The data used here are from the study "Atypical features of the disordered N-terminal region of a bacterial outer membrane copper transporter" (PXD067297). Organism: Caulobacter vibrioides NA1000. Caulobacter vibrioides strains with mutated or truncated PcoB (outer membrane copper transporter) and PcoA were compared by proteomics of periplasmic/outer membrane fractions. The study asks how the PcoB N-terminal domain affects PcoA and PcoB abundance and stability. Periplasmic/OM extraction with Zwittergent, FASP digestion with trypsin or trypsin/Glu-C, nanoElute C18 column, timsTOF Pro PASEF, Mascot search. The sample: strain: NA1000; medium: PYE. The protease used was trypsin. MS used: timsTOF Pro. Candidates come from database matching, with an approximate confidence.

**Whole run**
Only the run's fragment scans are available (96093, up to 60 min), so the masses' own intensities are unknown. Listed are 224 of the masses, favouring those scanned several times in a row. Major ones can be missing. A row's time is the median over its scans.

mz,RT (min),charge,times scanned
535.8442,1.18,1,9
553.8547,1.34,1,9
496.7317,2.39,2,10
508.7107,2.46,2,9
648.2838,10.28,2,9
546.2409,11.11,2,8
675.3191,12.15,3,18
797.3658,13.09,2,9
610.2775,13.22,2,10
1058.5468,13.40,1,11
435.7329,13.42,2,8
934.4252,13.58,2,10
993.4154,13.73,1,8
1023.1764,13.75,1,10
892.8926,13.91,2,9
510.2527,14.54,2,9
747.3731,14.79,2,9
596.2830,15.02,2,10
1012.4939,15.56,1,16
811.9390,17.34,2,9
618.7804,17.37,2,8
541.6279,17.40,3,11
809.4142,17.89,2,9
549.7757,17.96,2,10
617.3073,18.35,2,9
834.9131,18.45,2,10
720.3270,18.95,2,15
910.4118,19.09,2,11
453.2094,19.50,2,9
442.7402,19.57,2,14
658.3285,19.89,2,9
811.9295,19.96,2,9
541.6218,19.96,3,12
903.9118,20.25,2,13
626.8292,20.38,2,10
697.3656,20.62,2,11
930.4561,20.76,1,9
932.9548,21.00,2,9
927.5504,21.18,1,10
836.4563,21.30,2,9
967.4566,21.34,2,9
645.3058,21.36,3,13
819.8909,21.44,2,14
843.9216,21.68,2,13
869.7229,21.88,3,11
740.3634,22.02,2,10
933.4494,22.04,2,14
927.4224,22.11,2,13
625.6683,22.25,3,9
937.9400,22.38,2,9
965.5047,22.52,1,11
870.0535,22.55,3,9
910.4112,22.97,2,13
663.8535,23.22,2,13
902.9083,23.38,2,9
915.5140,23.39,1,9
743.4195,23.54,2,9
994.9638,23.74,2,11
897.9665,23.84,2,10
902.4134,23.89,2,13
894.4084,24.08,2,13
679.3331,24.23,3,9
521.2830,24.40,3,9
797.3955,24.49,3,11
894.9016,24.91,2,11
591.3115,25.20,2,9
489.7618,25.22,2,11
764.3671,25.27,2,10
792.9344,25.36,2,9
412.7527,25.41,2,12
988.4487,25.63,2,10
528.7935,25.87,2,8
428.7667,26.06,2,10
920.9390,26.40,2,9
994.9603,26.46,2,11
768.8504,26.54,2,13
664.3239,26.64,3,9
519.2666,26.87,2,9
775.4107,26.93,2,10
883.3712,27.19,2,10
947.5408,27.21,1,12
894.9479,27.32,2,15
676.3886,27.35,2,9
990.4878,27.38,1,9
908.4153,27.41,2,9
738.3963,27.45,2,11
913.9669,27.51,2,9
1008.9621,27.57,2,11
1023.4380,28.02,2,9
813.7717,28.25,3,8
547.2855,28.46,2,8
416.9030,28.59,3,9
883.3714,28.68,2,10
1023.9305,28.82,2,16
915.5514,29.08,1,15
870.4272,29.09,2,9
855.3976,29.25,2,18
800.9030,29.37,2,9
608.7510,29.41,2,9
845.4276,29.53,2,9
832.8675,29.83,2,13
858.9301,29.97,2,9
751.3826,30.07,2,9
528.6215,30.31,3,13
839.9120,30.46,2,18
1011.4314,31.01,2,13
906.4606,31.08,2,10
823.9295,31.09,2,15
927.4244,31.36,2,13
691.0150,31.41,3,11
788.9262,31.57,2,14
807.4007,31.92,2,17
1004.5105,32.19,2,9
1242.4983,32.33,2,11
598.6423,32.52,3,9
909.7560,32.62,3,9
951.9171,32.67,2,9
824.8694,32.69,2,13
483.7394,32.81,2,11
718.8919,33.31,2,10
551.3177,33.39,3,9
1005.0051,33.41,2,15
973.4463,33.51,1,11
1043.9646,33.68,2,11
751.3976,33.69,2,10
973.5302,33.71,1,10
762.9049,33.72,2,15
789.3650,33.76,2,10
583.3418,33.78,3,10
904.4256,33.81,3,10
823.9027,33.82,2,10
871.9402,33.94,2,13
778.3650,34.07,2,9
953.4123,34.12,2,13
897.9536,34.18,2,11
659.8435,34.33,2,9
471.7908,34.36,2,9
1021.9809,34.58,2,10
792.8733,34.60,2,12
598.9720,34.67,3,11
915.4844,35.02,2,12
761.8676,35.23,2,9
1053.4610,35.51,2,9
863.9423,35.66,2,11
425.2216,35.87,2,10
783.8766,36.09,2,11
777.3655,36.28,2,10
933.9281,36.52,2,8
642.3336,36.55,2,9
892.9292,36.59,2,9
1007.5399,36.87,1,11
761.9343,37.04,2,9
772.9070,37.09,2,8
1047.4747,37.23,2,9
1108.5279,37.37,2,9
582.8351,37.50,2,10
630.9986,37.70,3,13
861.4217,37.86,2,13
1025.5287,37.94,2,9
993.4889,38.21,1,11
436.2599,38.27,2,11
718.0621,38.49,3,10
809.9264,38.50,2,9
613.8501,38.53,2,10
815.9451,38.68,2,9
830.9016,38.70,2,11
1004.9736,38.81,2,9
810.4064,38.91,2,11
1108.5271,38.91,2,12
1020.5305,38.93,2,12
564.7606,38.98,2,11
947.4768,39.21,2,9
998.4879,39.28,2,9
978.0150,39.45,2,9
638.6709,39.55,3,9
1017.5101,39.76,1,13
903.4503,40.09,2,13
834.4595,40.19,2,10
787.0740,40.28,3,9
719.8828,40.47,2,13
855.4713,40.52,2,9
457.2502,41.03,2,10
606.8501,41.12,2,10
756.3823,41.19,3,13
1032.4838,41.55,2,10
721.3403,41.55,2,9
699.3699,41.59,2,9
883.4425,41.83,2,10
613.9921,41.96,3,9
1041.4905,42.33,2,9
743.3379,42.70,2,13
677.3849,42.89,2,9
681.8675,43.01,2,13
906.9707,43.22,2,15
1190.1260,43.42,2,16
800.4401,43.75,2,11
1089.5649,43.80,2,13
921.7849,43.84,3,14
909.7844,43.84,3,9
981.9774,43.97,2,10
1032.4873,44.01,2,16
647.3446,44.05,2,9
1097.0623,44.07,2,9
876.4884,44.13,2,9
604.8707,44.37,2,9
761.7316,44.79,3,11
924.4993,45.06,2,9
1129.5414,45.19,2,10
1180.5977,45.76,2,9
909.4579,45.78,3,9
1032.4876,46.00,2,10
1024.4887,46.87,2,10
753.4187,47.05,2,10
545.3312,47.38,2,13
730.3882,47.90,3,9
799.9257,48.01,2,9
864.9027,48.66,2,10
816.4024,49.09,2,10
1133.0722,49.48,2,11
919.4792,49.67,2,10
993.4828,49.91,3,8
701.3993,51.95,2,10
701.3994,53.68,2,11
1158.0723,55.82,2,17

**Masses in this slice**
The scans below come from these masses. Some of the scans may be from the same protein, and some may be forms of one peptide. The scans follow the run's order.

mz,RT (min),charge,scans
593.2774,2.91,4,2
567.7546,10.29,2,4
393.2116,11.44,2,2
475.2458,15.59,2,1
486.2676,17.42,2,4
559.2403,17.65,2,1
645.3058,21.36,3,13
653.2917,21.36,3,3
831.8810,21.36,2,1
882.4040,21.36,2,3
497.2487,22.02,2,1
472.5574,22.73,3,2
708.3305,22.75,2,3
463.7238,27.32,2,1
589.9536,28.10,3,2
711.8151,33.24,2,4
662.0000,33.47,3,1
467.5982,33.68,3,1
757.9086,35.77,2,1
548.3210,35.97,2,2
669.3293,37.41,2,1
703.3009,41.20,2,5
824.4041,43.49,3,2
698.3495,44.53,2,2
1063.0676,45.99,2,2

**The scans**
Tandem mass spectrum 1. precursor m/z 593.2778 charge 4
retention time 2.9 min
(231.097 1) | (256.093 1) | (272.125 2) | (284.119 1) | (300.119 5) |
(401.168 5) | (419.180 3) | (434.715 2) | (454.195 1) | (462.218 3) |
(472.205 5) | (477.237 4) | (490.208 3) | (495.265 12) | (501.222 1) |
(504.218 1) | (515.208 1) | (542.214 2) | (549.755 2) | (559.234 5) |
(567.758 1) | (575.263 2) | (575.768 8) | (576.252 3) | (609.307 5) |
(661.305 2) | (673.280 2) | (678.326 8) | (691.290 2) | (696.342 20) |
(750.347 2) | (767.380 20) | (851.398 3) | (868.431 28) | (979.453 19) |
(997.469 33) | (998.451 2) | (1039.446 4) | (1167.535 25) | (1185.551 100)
Top candidate: no confident match

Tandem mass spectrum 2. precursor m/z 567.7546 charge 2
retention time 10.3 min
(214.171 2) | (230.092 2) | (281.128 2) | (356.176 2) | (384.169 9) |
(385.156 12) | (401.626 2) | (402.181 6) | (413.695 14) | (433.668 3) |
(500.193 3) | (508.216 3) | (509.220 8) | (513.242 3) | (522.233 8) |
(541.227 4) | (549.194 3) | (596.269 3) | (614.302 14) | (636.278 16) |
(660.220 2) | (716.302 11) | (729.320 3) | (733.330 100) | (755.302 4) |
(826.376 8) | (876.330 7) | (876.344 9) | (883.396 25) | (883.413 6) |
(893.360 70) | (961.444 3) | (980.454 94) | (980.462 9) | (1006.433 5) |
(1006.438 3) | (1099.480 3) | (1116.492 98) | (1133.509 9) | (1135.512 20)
Top candidate: QIC[Carbamidomethyl]PNC[Carbamidomethyl]QSK, 99%
Assignments: 384.169 (b3-H2O), 385.156 (b3-NH3), 402.181 (b3), 500.193 (internal PNC[Carbamidomethyl]Q), 522.233 (y4), 636.278 (y5), 716.302 (y6-NH3), 733.330 (y6), 755.302 (b6-H2O), 876.330 (y7-NH3), 893.360 (y7), 1006.438 (y8)

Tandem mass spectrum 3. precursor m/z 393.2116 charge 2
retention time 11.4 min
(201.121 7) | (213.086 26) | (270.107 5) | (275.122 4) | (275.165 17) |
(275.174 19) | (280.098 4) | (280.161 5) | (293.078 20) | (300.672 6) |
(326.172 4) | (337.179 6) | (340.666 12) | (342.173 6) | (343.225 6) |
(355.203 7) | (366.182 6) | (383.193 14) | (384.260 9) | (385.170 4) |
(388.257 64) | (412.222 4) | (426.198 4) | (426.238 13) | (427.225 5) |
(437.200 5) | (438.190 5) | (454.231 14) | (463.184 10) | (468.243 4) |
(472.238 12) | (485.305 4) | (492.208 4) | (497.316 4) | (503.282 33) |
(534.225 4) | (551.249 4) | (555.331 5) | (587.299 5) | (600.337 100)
Top candidate: ANPDLGAK, 98%
Assignments: 201.121 (y2-NH3), 213.086 (internal PD), 275.174 (y3), 300.672 (y6^2), 326.172 (internal PDL), 383.193 (internal PDLG), 388.257 (y4), 454.231 (internal PDLGA), 503.282 (y5), 551.249 (b6-NH3), 600.337 (y6)

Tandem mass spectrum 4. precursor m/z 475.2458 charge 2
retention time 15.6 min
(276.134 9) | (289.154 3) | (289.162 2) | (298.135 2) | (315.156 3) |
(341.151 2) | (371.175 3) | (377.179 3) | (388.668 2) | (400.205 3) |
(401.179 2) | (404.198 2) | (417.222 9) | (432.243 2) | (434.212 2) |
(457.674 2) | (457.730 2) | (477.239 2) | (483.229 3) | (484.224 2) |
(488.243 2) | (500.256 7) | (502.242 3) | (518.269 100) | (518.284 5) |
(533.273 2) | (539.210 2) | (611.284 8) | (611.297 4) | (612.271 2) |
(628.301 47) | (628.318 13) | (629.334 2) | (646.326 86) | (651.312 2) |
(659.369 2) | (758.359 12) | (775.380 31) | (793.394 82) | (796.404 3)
Top candidate: GVFQTQNR, 99%
Assignments: 276.134 (internal FQ), 289.162 (y2), 315.156 (y5-NH3^2), 377.179 (internal FQT), 417.222 (y3), 500.256 (y4-H2O), 518.269 (y4), 533.273 (b5), 628.318 (y5-H2O), 646.326 (y5), 775.380 (b7), 793.394 (y6)

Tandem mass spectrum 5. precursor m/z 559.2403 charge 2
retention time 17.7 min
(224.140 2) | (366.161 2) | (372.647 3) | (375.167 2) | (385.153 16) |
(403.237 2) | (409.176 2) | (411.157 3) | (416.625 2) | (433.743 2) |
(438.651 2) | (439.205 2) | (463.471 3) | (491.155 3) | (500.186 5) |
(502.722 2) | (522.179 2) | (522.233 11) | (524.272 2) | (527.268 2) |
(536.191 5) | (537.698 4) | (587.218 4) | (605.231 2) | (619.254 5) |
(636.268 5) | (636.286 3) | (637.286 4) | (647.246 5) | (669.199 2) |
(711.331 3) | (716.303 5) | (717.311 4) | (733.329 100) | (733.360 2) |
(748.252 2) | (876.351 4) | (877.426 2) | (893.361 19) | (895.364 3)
Against scan 2, the neutral mass is about 17.03 Da lighter. The peaks in common include scan 2's y4, y6 and y7. Shifted by that mass: scan 2's b3 to 385.153.
Top candidate: [Gln->pyro-Glu]-QIC[Carbamidomethyl]PNC[Carbamidomethyl]QSK, 99%
Assignments: 385.153 (b3), 522.233 (y4), 619.254 (y5-NH3), 716.303 (y6-NH3), 717.311 (y6-NH3 13C), 733.329 (y6), 893.361 (y7)

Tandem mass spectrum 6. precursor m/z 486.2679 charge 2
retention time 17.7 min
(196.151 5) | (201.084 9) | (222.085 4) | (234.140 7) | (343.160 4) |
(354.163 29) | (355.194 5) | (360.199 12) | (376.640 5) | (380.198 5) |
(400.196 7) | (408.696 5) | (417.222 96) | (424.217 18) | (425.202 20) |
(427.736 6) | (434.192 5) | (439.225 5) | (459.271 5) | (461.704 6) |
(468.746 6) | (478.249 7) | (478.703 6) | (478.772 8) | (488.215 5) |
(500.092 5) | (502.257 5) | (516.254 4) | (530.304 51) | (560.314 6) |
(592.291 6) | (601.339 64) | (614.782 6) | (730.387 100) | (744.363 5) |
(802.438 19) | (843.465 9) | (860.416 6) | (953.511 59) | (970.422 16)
Top candidate: QLEAIGGQR, 99%
Assignments: 354.163 (b3-NH3), 360.199 (y3), 400.196 (y4-NH3), 417.222 (y4), 424.217 (b4-H2O), 425.202 (b4-NH3), 530.304 (y5), 601.339 (y6), 730.387 (y7), 843.465 (y8)

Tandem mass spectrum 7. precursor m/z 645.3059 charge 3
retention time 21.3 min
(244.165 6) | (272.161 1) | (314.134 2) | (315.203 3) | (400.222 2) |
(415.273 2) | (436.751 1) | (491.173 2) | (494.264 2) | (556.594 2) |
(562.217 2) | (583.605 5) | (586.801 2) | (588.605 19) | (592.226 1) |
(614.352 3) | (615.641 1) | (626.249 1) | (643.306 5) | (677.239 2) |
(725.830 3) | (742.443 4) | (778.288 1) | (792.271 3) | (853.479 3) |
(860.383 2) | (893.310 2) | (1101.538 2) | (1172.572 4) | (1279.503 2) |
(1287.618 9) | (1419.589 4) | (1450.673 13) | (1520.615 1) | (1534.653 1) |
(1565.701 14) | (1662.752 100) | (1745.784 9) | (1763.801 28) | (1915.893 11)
Top candidate: AVTPDYDADDEKEAVAPK, 99%
Assignments: 244.165 (y2), 272.161 (b3), 314.134 (internal TPD), 315.203 (y3), 562.217 (internal PDYDA), 586.801 (y11^2), 588.605 (y16^3), 614.352 (y6), 677.239 (internal PDYDAD), 725.830 (y13^2), 742.443 (y7), 853.479 (y8-H2O), 1101.538 (y10), 1172.572 (y11), 1287.618 (y12), 1450.673 (y13), 1520.615 (b14), 1565.701 (y14), 1662.752 (y15), 1745.784 (y16-H2O), 1763.801 (y16)

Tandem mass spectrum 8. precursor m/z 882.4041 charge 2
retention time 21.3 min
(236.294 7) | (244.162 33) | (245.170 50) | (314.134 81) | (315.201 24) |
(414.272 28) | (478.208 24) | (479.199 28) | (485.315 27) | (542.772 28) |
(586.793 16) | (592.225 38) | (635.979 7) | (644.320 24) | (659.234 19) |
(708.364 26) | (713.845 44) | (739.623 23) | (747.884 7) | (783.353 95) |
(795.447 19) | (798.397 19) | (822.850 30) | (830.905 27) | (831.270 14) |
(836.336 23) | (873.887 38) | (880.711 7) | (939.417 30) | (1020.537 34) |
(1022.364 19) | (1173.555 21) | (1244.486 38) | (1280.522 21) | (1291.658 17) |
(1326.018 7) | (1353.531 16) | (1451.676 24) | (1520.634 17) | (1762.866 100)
Relative to scan 7, the neutral mass is about 170.10 Da lighter. Recurring here: that scan's y2, y3 and y11^2.
Top candidate: TPDYDADDEKEAVAPK, 99%
Assignments: 244.162 (y2), 314.134 (b3), 315.201 (y3), 414.272 (y4), 485.315 (y5), 542.772 (y10-NH3^2), 586.793 (y11^2), 592.225 (b5), 783.353 (y14^2), 873.887 (precursor-NH3^2), 1022.364 (b9), 1520.634 (b14)

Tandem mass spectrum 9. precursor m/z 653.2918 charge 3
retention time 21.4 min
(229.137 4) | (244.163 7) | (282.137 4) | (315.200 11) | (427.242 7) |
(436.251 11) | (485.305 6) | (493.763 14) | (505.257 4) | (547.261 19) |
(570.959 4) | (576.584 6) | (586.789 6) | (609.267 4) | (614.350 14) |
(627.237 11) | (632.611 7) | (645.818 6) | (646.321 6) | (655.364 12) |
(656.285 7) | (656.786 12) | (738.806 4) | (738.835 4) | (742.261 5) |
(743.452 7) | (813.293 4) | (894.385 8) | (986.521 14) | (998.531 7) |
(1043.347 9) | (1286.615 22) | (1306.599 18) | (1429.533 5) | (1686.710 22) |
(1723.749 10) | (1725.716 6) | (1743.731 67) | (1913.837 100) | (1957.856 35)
Compared with scan 7, the neutral mass is about 23.96 Da heavier. Shared peaks include scan 7's y2, y3, y6 and y11^2. Moved by the same mass: scan 7's y15 to 1686.710.
Top candidate: AVTPDYDADDEKEAVAPK with an aluminium ion in place of three protons (+23.958 Da); the site is not settled, 90%
Assignments: 244.163 (y2), 315.200 (y3), 427.242 (y8-H2O^2), 436.251 (y8^2), 485.305 (y5), 493.763 (y9^2), 586.789 (y11^2), 614.350 (y6), 656.285 (y12^2), 656.786 (y12^2 13C), 894.385 (y16^2), 986.521 (y9), 1686.710 (y15), 1957.856 (precursor)

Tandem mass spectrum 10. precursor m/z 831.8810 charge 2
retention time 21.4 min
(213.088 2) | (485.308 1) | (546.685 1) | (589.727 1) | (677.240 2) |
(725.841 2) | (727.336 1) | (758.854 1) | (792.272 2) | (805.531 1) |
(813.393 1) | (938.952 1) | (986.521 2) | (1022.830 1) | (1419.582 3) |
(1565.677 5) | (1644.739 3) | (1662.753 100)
Relative to scan 8, the neutral mass is about 101.05 Da lighter. The peaks in common include scan 8's y5. Moved by the same mass: scan 8's b3 to 213.088 (b2 here), b14 to 1419.582 (b13 here).
Top candidate: PDYDADDEKEAVAPK, 90%
Assignments: 213.088 (b2), 485.308 (y5), 589.727 (b10^2), 677.240 (b6), 725.841 (y13^2), 792.272 (b7), 986.521 (y9), 1419.582 (b13), 1565.677 (y14), 1662.753 (precursor)

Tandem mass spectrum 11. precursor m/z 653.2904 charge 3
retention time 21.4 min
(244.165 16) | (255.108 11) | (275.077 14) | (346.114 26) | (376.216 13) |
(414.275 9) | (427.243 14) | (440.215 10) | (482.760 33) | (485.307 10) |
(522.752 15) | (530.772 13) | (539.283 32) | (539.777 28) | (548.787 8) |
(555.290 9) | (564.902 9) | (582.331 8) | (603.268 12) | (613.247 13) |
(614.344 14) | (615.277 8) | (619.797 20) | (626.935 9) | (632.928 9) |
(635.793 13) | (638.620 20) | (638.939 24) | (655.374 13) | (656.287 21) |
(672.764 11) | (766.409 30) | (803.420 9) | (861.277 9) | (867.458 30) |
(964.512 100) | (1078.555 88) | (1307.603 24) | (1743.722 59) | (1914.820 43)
Top candidate: AVTPDYDADDEKEAVAPK, carrying an aluminium ion in place of three protons (+23.958 Da) at an undetermined site, 40%; else something unlisted, 60%
Assignments: 244.165 (y2), 414.275 (y4), 427.243 (y8-H2O^2), 485.307 (y5), 614.344 (y6), 656.287 (y12^2), 672.764 (b12^2)

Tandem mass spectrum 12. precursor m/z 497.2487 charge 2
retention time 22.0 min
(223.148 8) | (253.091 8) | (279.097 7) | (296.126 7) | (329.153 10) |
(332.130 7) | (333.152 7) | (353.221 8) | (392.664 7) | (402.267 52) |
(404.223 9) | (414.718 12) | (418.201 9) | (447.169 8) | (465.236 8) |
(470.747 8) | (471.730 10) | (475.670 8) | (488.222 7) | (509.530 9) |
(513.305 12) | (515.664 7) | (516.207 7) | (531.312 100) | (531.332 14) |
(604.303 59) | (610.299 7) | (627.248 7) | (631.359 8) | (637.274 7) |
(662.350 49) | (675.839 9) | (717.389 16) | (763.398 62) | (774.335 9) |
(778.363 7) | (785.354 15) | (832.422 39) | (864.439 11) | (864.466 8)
Top candidate: ETTMEALAK, 99%
Assignments: 402.267 (y4), 513.305 (y5-H2O), 531.312 (y5), 662.350 (y6), 763.398 (y7), 864.439 (y8)

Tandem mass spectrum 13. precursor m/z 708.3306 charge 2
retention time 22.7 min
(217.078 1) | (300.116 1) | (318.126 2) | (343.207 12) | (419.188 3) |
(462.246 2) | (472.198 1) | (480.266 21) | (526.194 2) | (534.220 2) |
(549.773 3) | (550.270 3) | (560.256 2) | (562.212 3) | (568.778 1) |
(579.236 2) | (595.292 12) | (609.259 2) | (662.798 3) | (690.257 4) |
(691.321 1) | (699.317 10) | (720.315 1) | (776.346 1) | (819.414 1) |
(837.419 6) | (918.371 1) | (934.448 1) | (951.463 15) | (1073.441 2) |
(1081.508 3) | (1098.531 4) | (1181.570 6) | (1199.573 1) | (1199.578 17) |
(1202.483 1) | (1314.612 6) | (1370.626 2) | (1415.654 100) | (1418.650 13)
Top candidate: TDTFNELDHPAR, 99%
Assignments: 217.078 (b2), 300.116 (b3-H2O), 318.126 (b3), 343.207 (y3), 472.198 (internal NELD), 480.266 (y4), 549.773 (y9^2), 550.270 (y9^2 13C), 562.212 (b5-NH3), 579.236 (b5), 595.292 (y5), 699.317 (precursor-H2O^2), 819.414 (y7-H2O), 837.419 (y7), 918.371 (b8-H2O), 934.448 (y8-NH3), 951.463 (y8), 1073.441 (b9), 1081.508 (y9-NH3), 1098.531 (y9), 1181.570 (y10-H2O), 1199.578 (y10), 1314.612 (y11), 1415.654 (precursor)

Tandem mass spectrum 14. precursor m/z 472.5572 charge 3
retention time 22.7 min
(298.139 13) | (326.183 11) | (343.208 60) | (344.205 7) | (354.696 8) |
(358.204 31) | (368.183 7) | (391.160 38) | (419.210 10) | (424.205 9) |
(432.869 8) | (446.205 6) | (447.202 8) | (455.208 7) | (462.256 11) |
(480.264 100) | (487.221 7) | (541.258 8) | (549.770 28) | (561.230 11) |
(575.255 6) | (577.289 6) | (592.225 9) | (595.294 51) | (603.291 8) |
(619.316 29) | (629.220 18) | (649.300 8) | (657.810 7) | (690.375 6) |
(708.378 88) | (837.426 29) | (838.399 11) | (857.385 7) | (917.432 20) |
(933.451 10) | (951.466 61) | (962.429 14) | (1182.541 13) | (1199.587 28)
Same neutral mass as scan 13, in a different charge state and at about the same time. The peaks in common include that scan's y3, y4, y5, y7, y8, y9^2 and y10.
Top candidate: TDTFNELDHPAR, 99%
Assignments: 326.183 (y3-NH3), 343.208 (y3), 354.696 (y6^2), 391.160 (internal FNE), 419.210 (y7^2), 462.256 (y4-H2O), 480.264 (y4), 541.258 (y9-NH3^2), 549.770 (y9^2), 561.230 (b5-H2O), 577.289 (y5-H2O), 595.294 (y5), 649.300 (y11-NH3^2), 657.810 (y11^2), 690.375 (y6-H2O), 708.378 (y6), 837.426 (y7), 933.451 (y8-H2O), 951.466 (y8), 1182.541 (y10-NH3), 1199.587 (y10)

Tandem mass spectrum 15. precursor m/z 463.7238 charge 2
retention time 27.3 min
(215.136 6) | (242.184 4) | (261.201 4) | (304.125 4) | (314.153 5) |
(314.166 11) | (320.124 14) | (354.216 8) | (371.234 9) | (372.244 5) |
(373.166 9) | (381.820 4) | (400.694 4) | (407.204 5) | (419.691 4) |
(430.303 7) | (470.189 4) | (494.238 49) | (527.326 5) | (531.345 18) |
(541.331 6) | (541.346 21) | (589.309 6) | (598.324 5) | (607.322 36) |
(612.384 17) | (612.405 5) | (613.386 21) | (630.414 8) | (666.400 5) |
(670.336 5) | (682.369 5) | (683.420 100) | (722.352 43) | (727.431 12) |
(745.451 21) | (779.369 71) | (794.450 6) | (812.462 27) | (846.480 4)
Top candidate: FGDLSMTR, 99%
Assignments: 320.124 (b3), 407.204 (y3), 494.238 (y4), 589.309 (y5-H2O), 607.322 (y5), 722.352 (y6), 779.369 (y7)

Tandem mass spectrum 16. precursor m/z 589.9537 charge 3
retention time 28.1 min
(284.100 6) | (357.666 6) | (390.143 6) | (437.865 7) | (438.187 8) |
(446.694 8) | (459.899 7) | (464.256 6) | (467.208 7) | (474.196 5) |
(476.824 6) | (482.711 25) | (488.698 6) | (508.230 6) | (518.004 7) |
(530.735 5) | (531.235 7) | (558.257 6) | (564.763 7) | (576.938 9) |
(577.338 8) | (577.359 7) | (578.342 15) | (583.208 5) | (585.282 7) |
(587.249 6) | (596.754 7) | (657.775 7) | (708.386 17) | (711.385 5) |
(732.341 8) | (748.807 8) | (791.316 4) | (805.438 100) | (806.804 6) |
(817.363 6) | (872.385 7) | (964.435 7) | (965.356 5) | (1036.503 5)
Top candidate: LNHHTEC[Carbamidomethyl]APMLFAAR, 90%
Assignments: 357.666 (b6-H2O^2), 446.694 (b7^2), 464.256 (y4), 530.735 (b9^2), 577.338 (y5), 585.282 (b5-H2O), 587.249 (b10-H2O^2), 708.386 (y6), 732.341 (b6), 805.438 (y7), 1036.503 (y9)

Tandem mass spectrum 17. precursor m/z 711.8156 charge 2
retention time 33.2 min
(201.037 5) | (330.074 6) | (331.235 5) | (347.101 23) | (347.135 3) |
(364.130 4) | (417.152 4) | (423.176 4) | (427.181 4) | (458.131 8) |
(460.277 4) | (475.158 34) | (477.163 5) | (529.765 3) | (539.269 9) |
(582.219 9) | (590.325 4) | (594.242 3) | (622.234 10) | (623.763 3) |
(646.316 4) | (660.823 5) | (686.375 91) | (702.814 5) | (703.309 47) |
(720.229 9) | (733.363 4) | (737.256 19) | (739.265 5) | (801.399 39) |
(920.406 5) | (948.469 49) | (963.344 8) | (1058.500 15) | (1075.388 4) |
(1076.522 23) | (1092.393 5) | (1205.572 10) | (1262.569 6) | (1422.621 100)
Top candidate: C[Carbamidomethyl]GEQFDPEEALK, 99%
Assignments: 331.235 (y3), 347.101 (b3), 427.181 (internal PEEA), 458.131 (b4-NH3), 460.277 (y4), 475.158 (b4), 529.765 (y9-H2O^2), 622.234 (b5), 686.375 (y6), 702.814 (precursor-H2O^2), 703.309 (precursor-NH3^2), 720.229 (b6-NH3), 737.256 (b6), 801.399 (y7), 948.469 (y8), 963.344 (b8), 1058.500 (y9-H2O), 1075.388 (b9-NH3), 1076.522 (y9), 1092.393 (b9), 1205.572 (y10), 1262.569 (y11), 1422.621 (precursor)

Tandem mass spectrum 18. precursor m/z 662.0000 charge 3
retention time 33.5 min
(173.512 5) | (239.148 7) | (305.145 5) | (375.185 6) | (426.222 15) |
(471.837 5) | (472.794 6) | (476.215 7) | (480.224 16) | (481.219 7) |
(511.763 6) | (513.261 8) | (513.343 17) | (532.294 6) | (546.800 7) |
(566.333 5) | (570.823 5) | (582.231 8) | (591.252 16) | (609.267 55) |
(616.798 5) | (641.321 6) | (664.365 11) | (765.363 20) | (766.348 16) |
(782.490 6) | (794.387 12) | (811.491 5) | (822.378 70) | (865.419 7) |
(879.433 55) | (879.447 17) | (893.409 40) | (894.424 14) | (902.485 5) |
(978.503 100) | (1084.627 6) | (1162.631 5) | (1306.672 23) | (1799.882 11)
Top candidate: AIASGHNDLVIAGGVESMSR, 90%
Assignments: 375.185 (y3-H2O), 480.224 (y4), 591.252 (y5-H2O), 609.267 (y5), 765.363 (y7), 766.348 (b8), 822.378 (y8), 879.433 (b9), 893.409 (y9), 978.503 (b10), 1162.631 (b12), 1799.882 (y18)

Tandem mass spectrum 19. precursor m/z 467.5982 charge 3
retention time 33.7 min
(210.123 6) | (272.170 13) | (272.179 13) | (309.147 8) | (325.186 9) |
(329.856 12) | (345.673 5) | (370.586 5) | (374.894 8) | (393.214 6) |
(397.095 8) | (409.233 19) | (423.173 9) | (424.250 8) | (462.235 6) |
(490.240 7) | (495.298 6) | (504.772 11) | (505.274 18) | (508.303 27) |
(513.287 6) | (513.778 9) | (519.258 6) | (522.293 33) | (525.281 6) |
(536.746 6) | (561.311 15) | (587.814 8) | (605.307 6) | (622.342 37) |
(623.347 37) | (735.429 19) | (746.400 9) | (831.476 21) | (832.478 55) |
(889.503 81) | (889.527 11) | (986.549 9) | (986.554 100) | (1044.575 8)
Top candidate: LLMGPGPINVHPR, 99%
Assignments: 272.170 (y2), 325.186 (internal PIN), 409.233 (y3), 508.303 (y4), 513.778 (y10-NH3^2), 522.293 (y10^2), 587.814 (y11^2), 605.307 (y5-NH3), 622.342 (y5), 735.429 (y6), 832.478 (y7), 889.503 (y8), 986.554 (y9)

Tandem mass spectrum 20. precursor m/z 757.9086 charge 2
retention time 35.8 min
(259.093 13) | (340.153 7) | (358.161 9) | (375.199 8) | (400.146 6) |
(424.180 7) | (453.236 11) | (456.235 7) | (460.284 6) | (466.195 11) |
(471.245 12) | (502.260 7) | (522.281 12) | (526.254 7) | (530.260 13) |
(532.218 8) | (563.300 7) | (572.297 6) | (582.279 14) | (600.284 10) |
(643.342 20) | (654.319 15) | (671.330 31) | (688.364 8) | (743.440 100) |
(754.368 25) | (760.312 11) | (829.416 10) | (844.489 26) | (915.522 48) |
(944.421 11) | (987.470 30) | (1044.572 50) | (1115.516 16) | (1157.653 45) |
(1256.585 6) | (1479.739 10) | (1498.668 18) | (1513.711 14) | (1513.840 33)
Top candidate: EEVLEATPSVTLAR, 99%
Assignments: 259.093 (b2), 340.153 (b3-H2O), 358.161 (b3), 453.236 (b4-H2O), 460.284 (y4), 471.245 (b4), 572.297 (a5), 582.279 (b5-H2O), 600.284 (b5), 671.330 (b6), 743.440 (y7), 754.368 (b7-H2O), 844.489 (y8), 915.522 (y9), 1044.572 (y10), 1157.653 (y11)

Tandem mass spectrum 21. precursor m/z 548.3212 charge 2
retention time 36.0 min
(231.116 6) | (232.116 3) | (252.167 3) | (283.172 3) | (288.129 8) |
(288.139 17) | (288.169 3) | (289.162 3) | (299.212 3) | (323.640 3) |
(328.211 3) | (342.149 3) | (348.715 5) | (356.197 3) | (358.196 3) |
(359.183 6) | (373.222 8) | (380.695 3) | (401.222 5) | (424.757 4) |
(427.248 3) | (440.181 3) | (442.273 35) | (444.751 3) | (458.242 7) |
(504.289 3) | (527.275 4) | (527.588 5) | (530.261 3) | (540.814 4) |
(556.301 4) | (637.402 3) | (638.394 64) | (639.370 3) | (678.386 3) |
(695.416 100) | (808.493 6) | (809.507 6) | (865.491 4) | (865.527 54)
Top candidate: VMGIGPVPAVR, 99%
Assignments: 231.116 (b2), 288.139 (b3), 401.222 (b4), 424.757 (y9-NH3^2), 442.273 (y4), 458.242 (b5), 638.394 (y6), 678.386 (y7-NH3), 695.416 (y7), 808.493 (y8), 865.527 (y9)

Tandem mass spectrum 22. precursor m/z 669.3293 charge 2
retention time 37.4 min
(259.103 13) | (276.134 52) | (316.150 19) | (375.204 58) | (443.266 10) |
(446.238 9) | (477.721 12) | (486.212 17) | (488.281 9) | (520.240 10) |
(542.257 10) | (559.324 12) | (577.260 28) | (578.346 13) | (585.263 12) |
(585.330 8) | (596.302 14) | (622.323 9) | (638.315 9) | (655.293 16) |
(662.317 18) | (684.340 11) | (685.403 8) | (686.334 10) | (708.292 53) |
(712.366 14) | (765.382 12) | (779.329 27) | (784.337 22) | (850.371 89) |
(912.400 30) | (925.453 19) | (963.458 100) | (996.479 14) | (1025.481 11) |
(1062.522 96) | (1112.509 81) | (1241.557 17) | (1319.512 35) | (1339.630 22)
Top candidate: FQVLAAMGETDR, 99%
Assignments: 259.103 (b2-NH3), 276.134 (b2), 375.204 (b3), 488.281 (b4), 520.240 (y4), 559.324 (b5), 577.260 (y5), 708.292 (y6), 779.329 (y7), 850.371 (y8), 963.458 (y9), 1062.522 (y10)

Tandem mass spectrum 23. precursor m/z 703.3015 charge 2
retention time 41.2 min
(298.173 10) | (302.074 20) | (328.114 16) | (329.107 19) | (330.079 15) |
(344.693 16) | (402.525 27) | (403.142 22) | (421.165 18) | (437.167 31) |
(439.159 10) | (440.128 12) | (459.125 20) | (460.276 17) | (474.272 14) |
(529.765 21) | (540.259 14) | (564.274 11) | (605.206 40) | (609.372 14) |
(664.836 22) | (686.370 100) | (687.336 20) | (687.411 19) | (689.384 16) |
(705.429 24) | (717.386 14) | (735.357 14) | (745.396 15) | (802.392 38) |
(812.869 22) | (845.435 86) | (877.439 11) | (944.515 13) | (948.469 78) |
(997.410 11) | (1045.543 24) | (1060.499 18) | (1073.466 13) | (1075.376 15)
Against scan 17, this peptide measures about 17.03 Da lighter. Recurring here: that scan's y4, y6 and y8. Shifted by that mass: that scan's b3 to 330.079, b5 to 605.206, b9 to 1075.376.
Top candidate: C[Pyro-carbamidomethyl]GEQFDPEEALK, 70%; else something unlisted, 30%
Assignments: 330.079 (b3), 440.128 (b4-H2O), 460.276 (y4), 529.765 (y9-H2O^2), 605.206 (b5), 686.370 (y6), 948.469 (y8), 1075.376 (b9)

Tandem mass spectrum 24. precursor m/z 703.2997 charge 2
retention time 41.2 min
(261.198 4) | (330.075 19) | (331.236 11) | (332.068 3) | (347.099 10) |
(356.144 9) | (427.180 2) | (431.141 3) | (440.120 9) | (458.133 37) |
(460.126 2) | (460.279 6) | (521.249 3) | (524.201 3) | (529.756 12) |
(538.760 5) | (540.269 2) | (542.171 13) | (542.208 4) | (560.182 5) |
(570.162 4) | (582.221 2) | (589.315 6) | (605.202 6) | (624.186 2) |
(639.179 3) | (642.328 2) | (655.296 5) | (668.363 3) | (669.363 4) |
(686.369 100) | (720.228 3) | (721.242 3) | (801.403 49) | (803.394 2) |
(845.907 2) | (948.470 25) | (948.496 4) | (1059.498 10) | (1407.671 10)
Against scan 17, the neutral mass is about 17.03 Da lighter. Recurring here: scan 17's y3, y4, y6, y7 and y8. Shifted by that mass: scan 17's b3 to 330.075, b4 to 458.133, b5 to 605.202, b6 to 720.228.
Top candidate: C[Pyro-carbamidomethyl]GEQFDPEEALK, 70%; else something unlisted, 30%
Assignments: 330.075 (b3), 331.236 (y3), 356.144 (internal PEE), 427.180 (internal PEEA), 440.120 (b4-H2O), 458.133 (b4), 460.279 (y4), 529.756 (y9-H2O^2), 538.760 (y9^2), 540.269 (internal PEEAL), 589.315 (y5), 605.202 (b5), 668.363 (y6-H2O), 686.369 (y6), 720.228 (b6), 801.403 (y7), 948.470 (y8), 1059.498 (y9-NH3)

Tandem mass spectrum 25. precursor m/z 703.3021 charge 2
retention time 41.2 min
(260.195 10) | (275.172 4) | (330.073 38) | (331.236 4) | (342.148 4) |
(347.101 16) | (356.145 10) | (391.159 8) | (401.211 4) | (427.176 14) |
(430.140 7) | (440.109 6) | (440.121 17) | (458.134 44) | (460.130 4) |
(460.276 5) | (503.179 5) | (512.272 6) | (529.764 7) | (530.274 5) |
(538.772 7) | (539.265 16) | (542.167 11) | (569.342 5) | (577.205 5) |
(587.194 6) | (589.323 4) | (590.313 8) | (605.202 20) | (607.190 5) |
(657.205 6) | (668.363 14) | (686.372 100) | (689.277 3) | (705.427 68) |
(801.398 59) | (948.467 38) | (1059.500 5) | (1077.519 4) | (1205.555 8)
Top candidate: no peptide assigned

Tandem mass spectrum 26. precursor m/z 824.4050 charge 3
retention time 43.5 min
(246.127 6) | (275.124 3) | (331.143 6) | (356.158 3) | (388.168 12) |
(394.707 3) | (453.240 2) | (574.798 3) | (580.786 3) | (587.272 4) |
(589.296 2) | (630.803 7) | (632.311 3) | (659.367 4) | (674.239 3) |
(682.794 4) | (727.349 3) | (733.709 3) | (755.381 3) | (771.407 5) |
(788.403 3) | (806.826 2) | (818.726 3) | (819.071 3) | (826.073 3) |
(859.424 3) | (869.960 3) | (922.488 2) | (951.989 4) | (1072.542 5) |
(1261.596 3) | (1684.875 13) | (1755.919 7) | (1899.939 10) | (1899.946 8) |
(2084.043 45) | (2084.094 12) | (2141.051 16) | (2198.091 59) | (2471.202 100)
Top candidate: C[Carbamidomethyl]LGGPSGSAPITISDQAAEHIFSR, 90%
Assignments: 246.127 (a2), 331.143 (b3), 388.168 (b4), 394.707 (y6^2), 630.803 (y11^2), 659.367 (y5), 788.403 (y6), 818.726 (precursor-NH3^3), 1684.875 (y15), 1755.919 (y16), 1899.946 (y18), 2084.043 (y20), 2141.051 (y21), 2198.091 (y22), 2471.202 (precursor)

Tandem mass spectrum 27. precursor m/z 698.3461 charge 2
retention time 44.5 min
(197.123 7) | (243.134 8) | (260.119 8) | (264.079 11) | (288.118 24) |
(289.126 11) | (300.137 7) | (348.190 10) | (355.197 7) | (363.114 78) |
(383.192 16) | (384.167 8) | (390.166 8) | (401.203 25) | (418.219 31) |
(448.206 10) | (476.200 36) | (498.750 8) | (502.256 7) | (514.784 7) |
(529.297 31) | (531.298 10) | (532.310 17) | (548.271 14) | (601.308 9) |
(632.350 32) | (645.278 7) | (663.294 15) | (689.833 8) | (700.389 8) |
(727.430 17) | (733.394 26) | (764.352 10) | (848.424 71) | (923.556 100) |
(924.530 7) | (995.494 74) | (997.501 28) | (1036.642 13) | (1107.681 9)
Top candidate: SAEIFDTTIGWR, 99%
Assignments: 243.134 (internal EI), 288.118 (b3), 383.192 (b4-H2O), 401.203 (b4), 418.219 (y3), 531.298 (y4), 548.271 (b5), 632.350 (y5), 663.294 (b6), 689.833 (precursor-NH3^2), 733.394 (y6), 764.352 (b7), 848.424 (y7), 995.494 (y8)

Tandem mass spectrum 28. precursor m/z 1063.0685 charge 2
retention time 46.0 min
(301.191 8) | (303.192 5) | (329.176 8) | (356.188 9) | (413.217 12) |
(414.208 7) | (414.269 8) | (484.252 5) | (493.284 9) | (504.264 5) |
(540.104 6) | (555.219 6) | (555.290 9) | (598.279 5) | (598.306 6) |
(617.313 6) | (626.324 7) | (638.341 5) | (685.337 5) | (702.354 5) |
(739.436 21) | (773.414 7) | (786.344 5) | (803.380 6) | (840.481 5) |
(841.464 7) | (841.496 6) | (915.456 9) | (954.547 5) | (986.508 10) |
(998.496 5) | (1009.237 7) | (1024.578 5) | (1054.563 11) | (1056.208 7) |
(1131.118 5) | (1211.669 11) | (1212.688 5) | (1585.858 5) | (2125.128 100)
Top candidate: AAAAQANGFLAGEITPVEIPGK, 90%
Assignments: 301.191 (y3), 413.217 (b5), 414.269 (y4), 484.252 (b6), 598.306 (b7), 739.436 (y7), 840.481 (y8), 915.456 (b10), 986.508 (b11), 1054.563 (precursor-NH3^2), 2125.128 (precursor)

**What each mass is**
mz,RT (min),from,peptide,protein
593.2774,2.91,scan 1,unknown,-
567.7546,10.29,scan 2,QIC[Carbamidomethyl]PNC[Carbamidomethyl]QSK,TIGR02300 family protein (A0A0H3CDT2)
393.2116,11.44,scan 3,ANPDLGAK,TIGR02300 family protein (A0A0H3CDT2)
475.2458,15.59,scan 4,GVFQTQNR,Serine-pyruvate aminotransferase (A0A0H3CB84)
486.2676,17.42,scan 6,QLEAIGGQR,3-oxoadipyl-CoA thiolase (A0A0H3C6M9)
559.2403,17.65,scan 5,[Gln->pyro-Glu]-QIC[Carbamidomethyl]PNC[Carbamidomethyl]QSK,TIGR02300 family protein (A0A0H3CDT2)
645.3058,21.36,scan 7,AVTPDYDADDEKEAVAPK,TIGR02300 family protein (A0A0H3CDT2)
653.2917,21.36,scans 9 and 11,AVTPDYDADDEKEAVAPK with an aluminium ion in place of three protons (+23.958 Da) (unlocalised),TIGR02300 family protein (A0A0H3CDT2)
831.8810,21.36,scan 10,PDYDADDEKEAVAPK,TIGR02300 family protein (A0A0H3CDT2)
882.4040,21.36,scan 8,TPDYDADDEKEAVAPK,TIGR02300 family protein (A0A0H3CDT2)
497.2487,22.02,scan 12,ETTMEALAK,3-oxoadipyl-CoA thiolase (A0A0H3C6M9)
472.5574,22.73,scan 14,TDTFNELDHPAR,Serine-pyruvate aminotransferase (A0A0H3CB84)
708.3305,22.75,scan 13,TDTFNELDHPAR,Serine-pyruvate aminotransferase (A0A0H3CB84)
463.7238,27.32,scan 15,FGDLSMTR,MarR-family transcriptional regulator (A0A0H3C6Y2)
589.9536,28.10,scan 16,LNHHTEC[Carbamidomethyl]APMLFAAR,Serine-pyruvate aminotransferase (A0A0H3CB84)
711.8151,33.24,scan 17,C[Carbamidomethyl]GEQFDPEEALK,TIGR02300 family protein (A0A0H3CDT2)
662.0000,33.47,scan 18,AIASGHNDLVIAGGVESMSR,3-oxoadipyl-CoA thiolase (A0A0H3C6M9)
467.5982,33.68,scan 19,LLMGPGPINVHPR,Serine-pyruvate aminotransferase (A0A0H3CB84)
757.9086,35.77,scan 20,EEVLEATPSVTLAR,Magnesium transporter MgtE (A0A0H3CA80)
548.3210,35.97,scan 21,VMGIGPVPAVR,3-oxoadipyl-CoA thiolase (A0A0H3C6M9)
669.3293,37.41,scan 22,FQVLAAMGETDR,Magnesium transporter MgtE (A0A0H3CA80)
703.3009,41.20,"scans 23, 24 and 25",C[Pyro-carbamidomethyl]GEQFDPEEALK (uncertain),"TIGR02300 family protein (A0A0H3CDT2), if the peptide is right"
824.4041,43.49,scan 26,C[Carbamidomethyl]LGGPSGSAPITISDQAAEHIFSR,Serine-pyruvate aminotransferase (A0A0H3CB84)
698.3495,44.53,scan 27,SAEIFDTTIGWR,3-oxoadipyl-CoA thiolase (A0A0H3C6M9)
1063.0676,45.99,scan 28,AAAAQANGFLAGEITPVEIPGK,3-oxoadipyl-CoA thiolase (A0A0H3C6M9)

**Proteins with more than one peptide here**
- Scans 2, 3, 5, 7, 8, 9, 10 and 17: 6 peptides of TIGR02300 family protein (CCNA_03705, A0A0H3CDT2). These scans cover residues 2-18, 32-43 and 51-68 of its 156 residues. Scans 11, 23 and 24 may belong here too.
- Scans 4, 13, 14, 16, 19 and 26: 5 peptides of Serine-pyruvate aminotransferase (CCNA_02687, A0A0H3CB84). These scans cover residues 21-45, 75-82, 219-242 and 281-295 of its 426 residues.
- Scans 6, 12, 18, 21, 27 and 28: 6 peptides of 3-oxoadipyl-CoA thiolase (CCNA_01168, A0A0H3C6M9). These scans cover residues 103-122, 137-148, 192-213, 227-235, 292-302 and 371-379 of its 399 residues.
- Scans 20 and 22: 2 peptides of Magnesium transporter MgtE (CCNA_02256, A0A0H3CA80). These scans cover residues 112-125 and 148-159 of its 489 residues.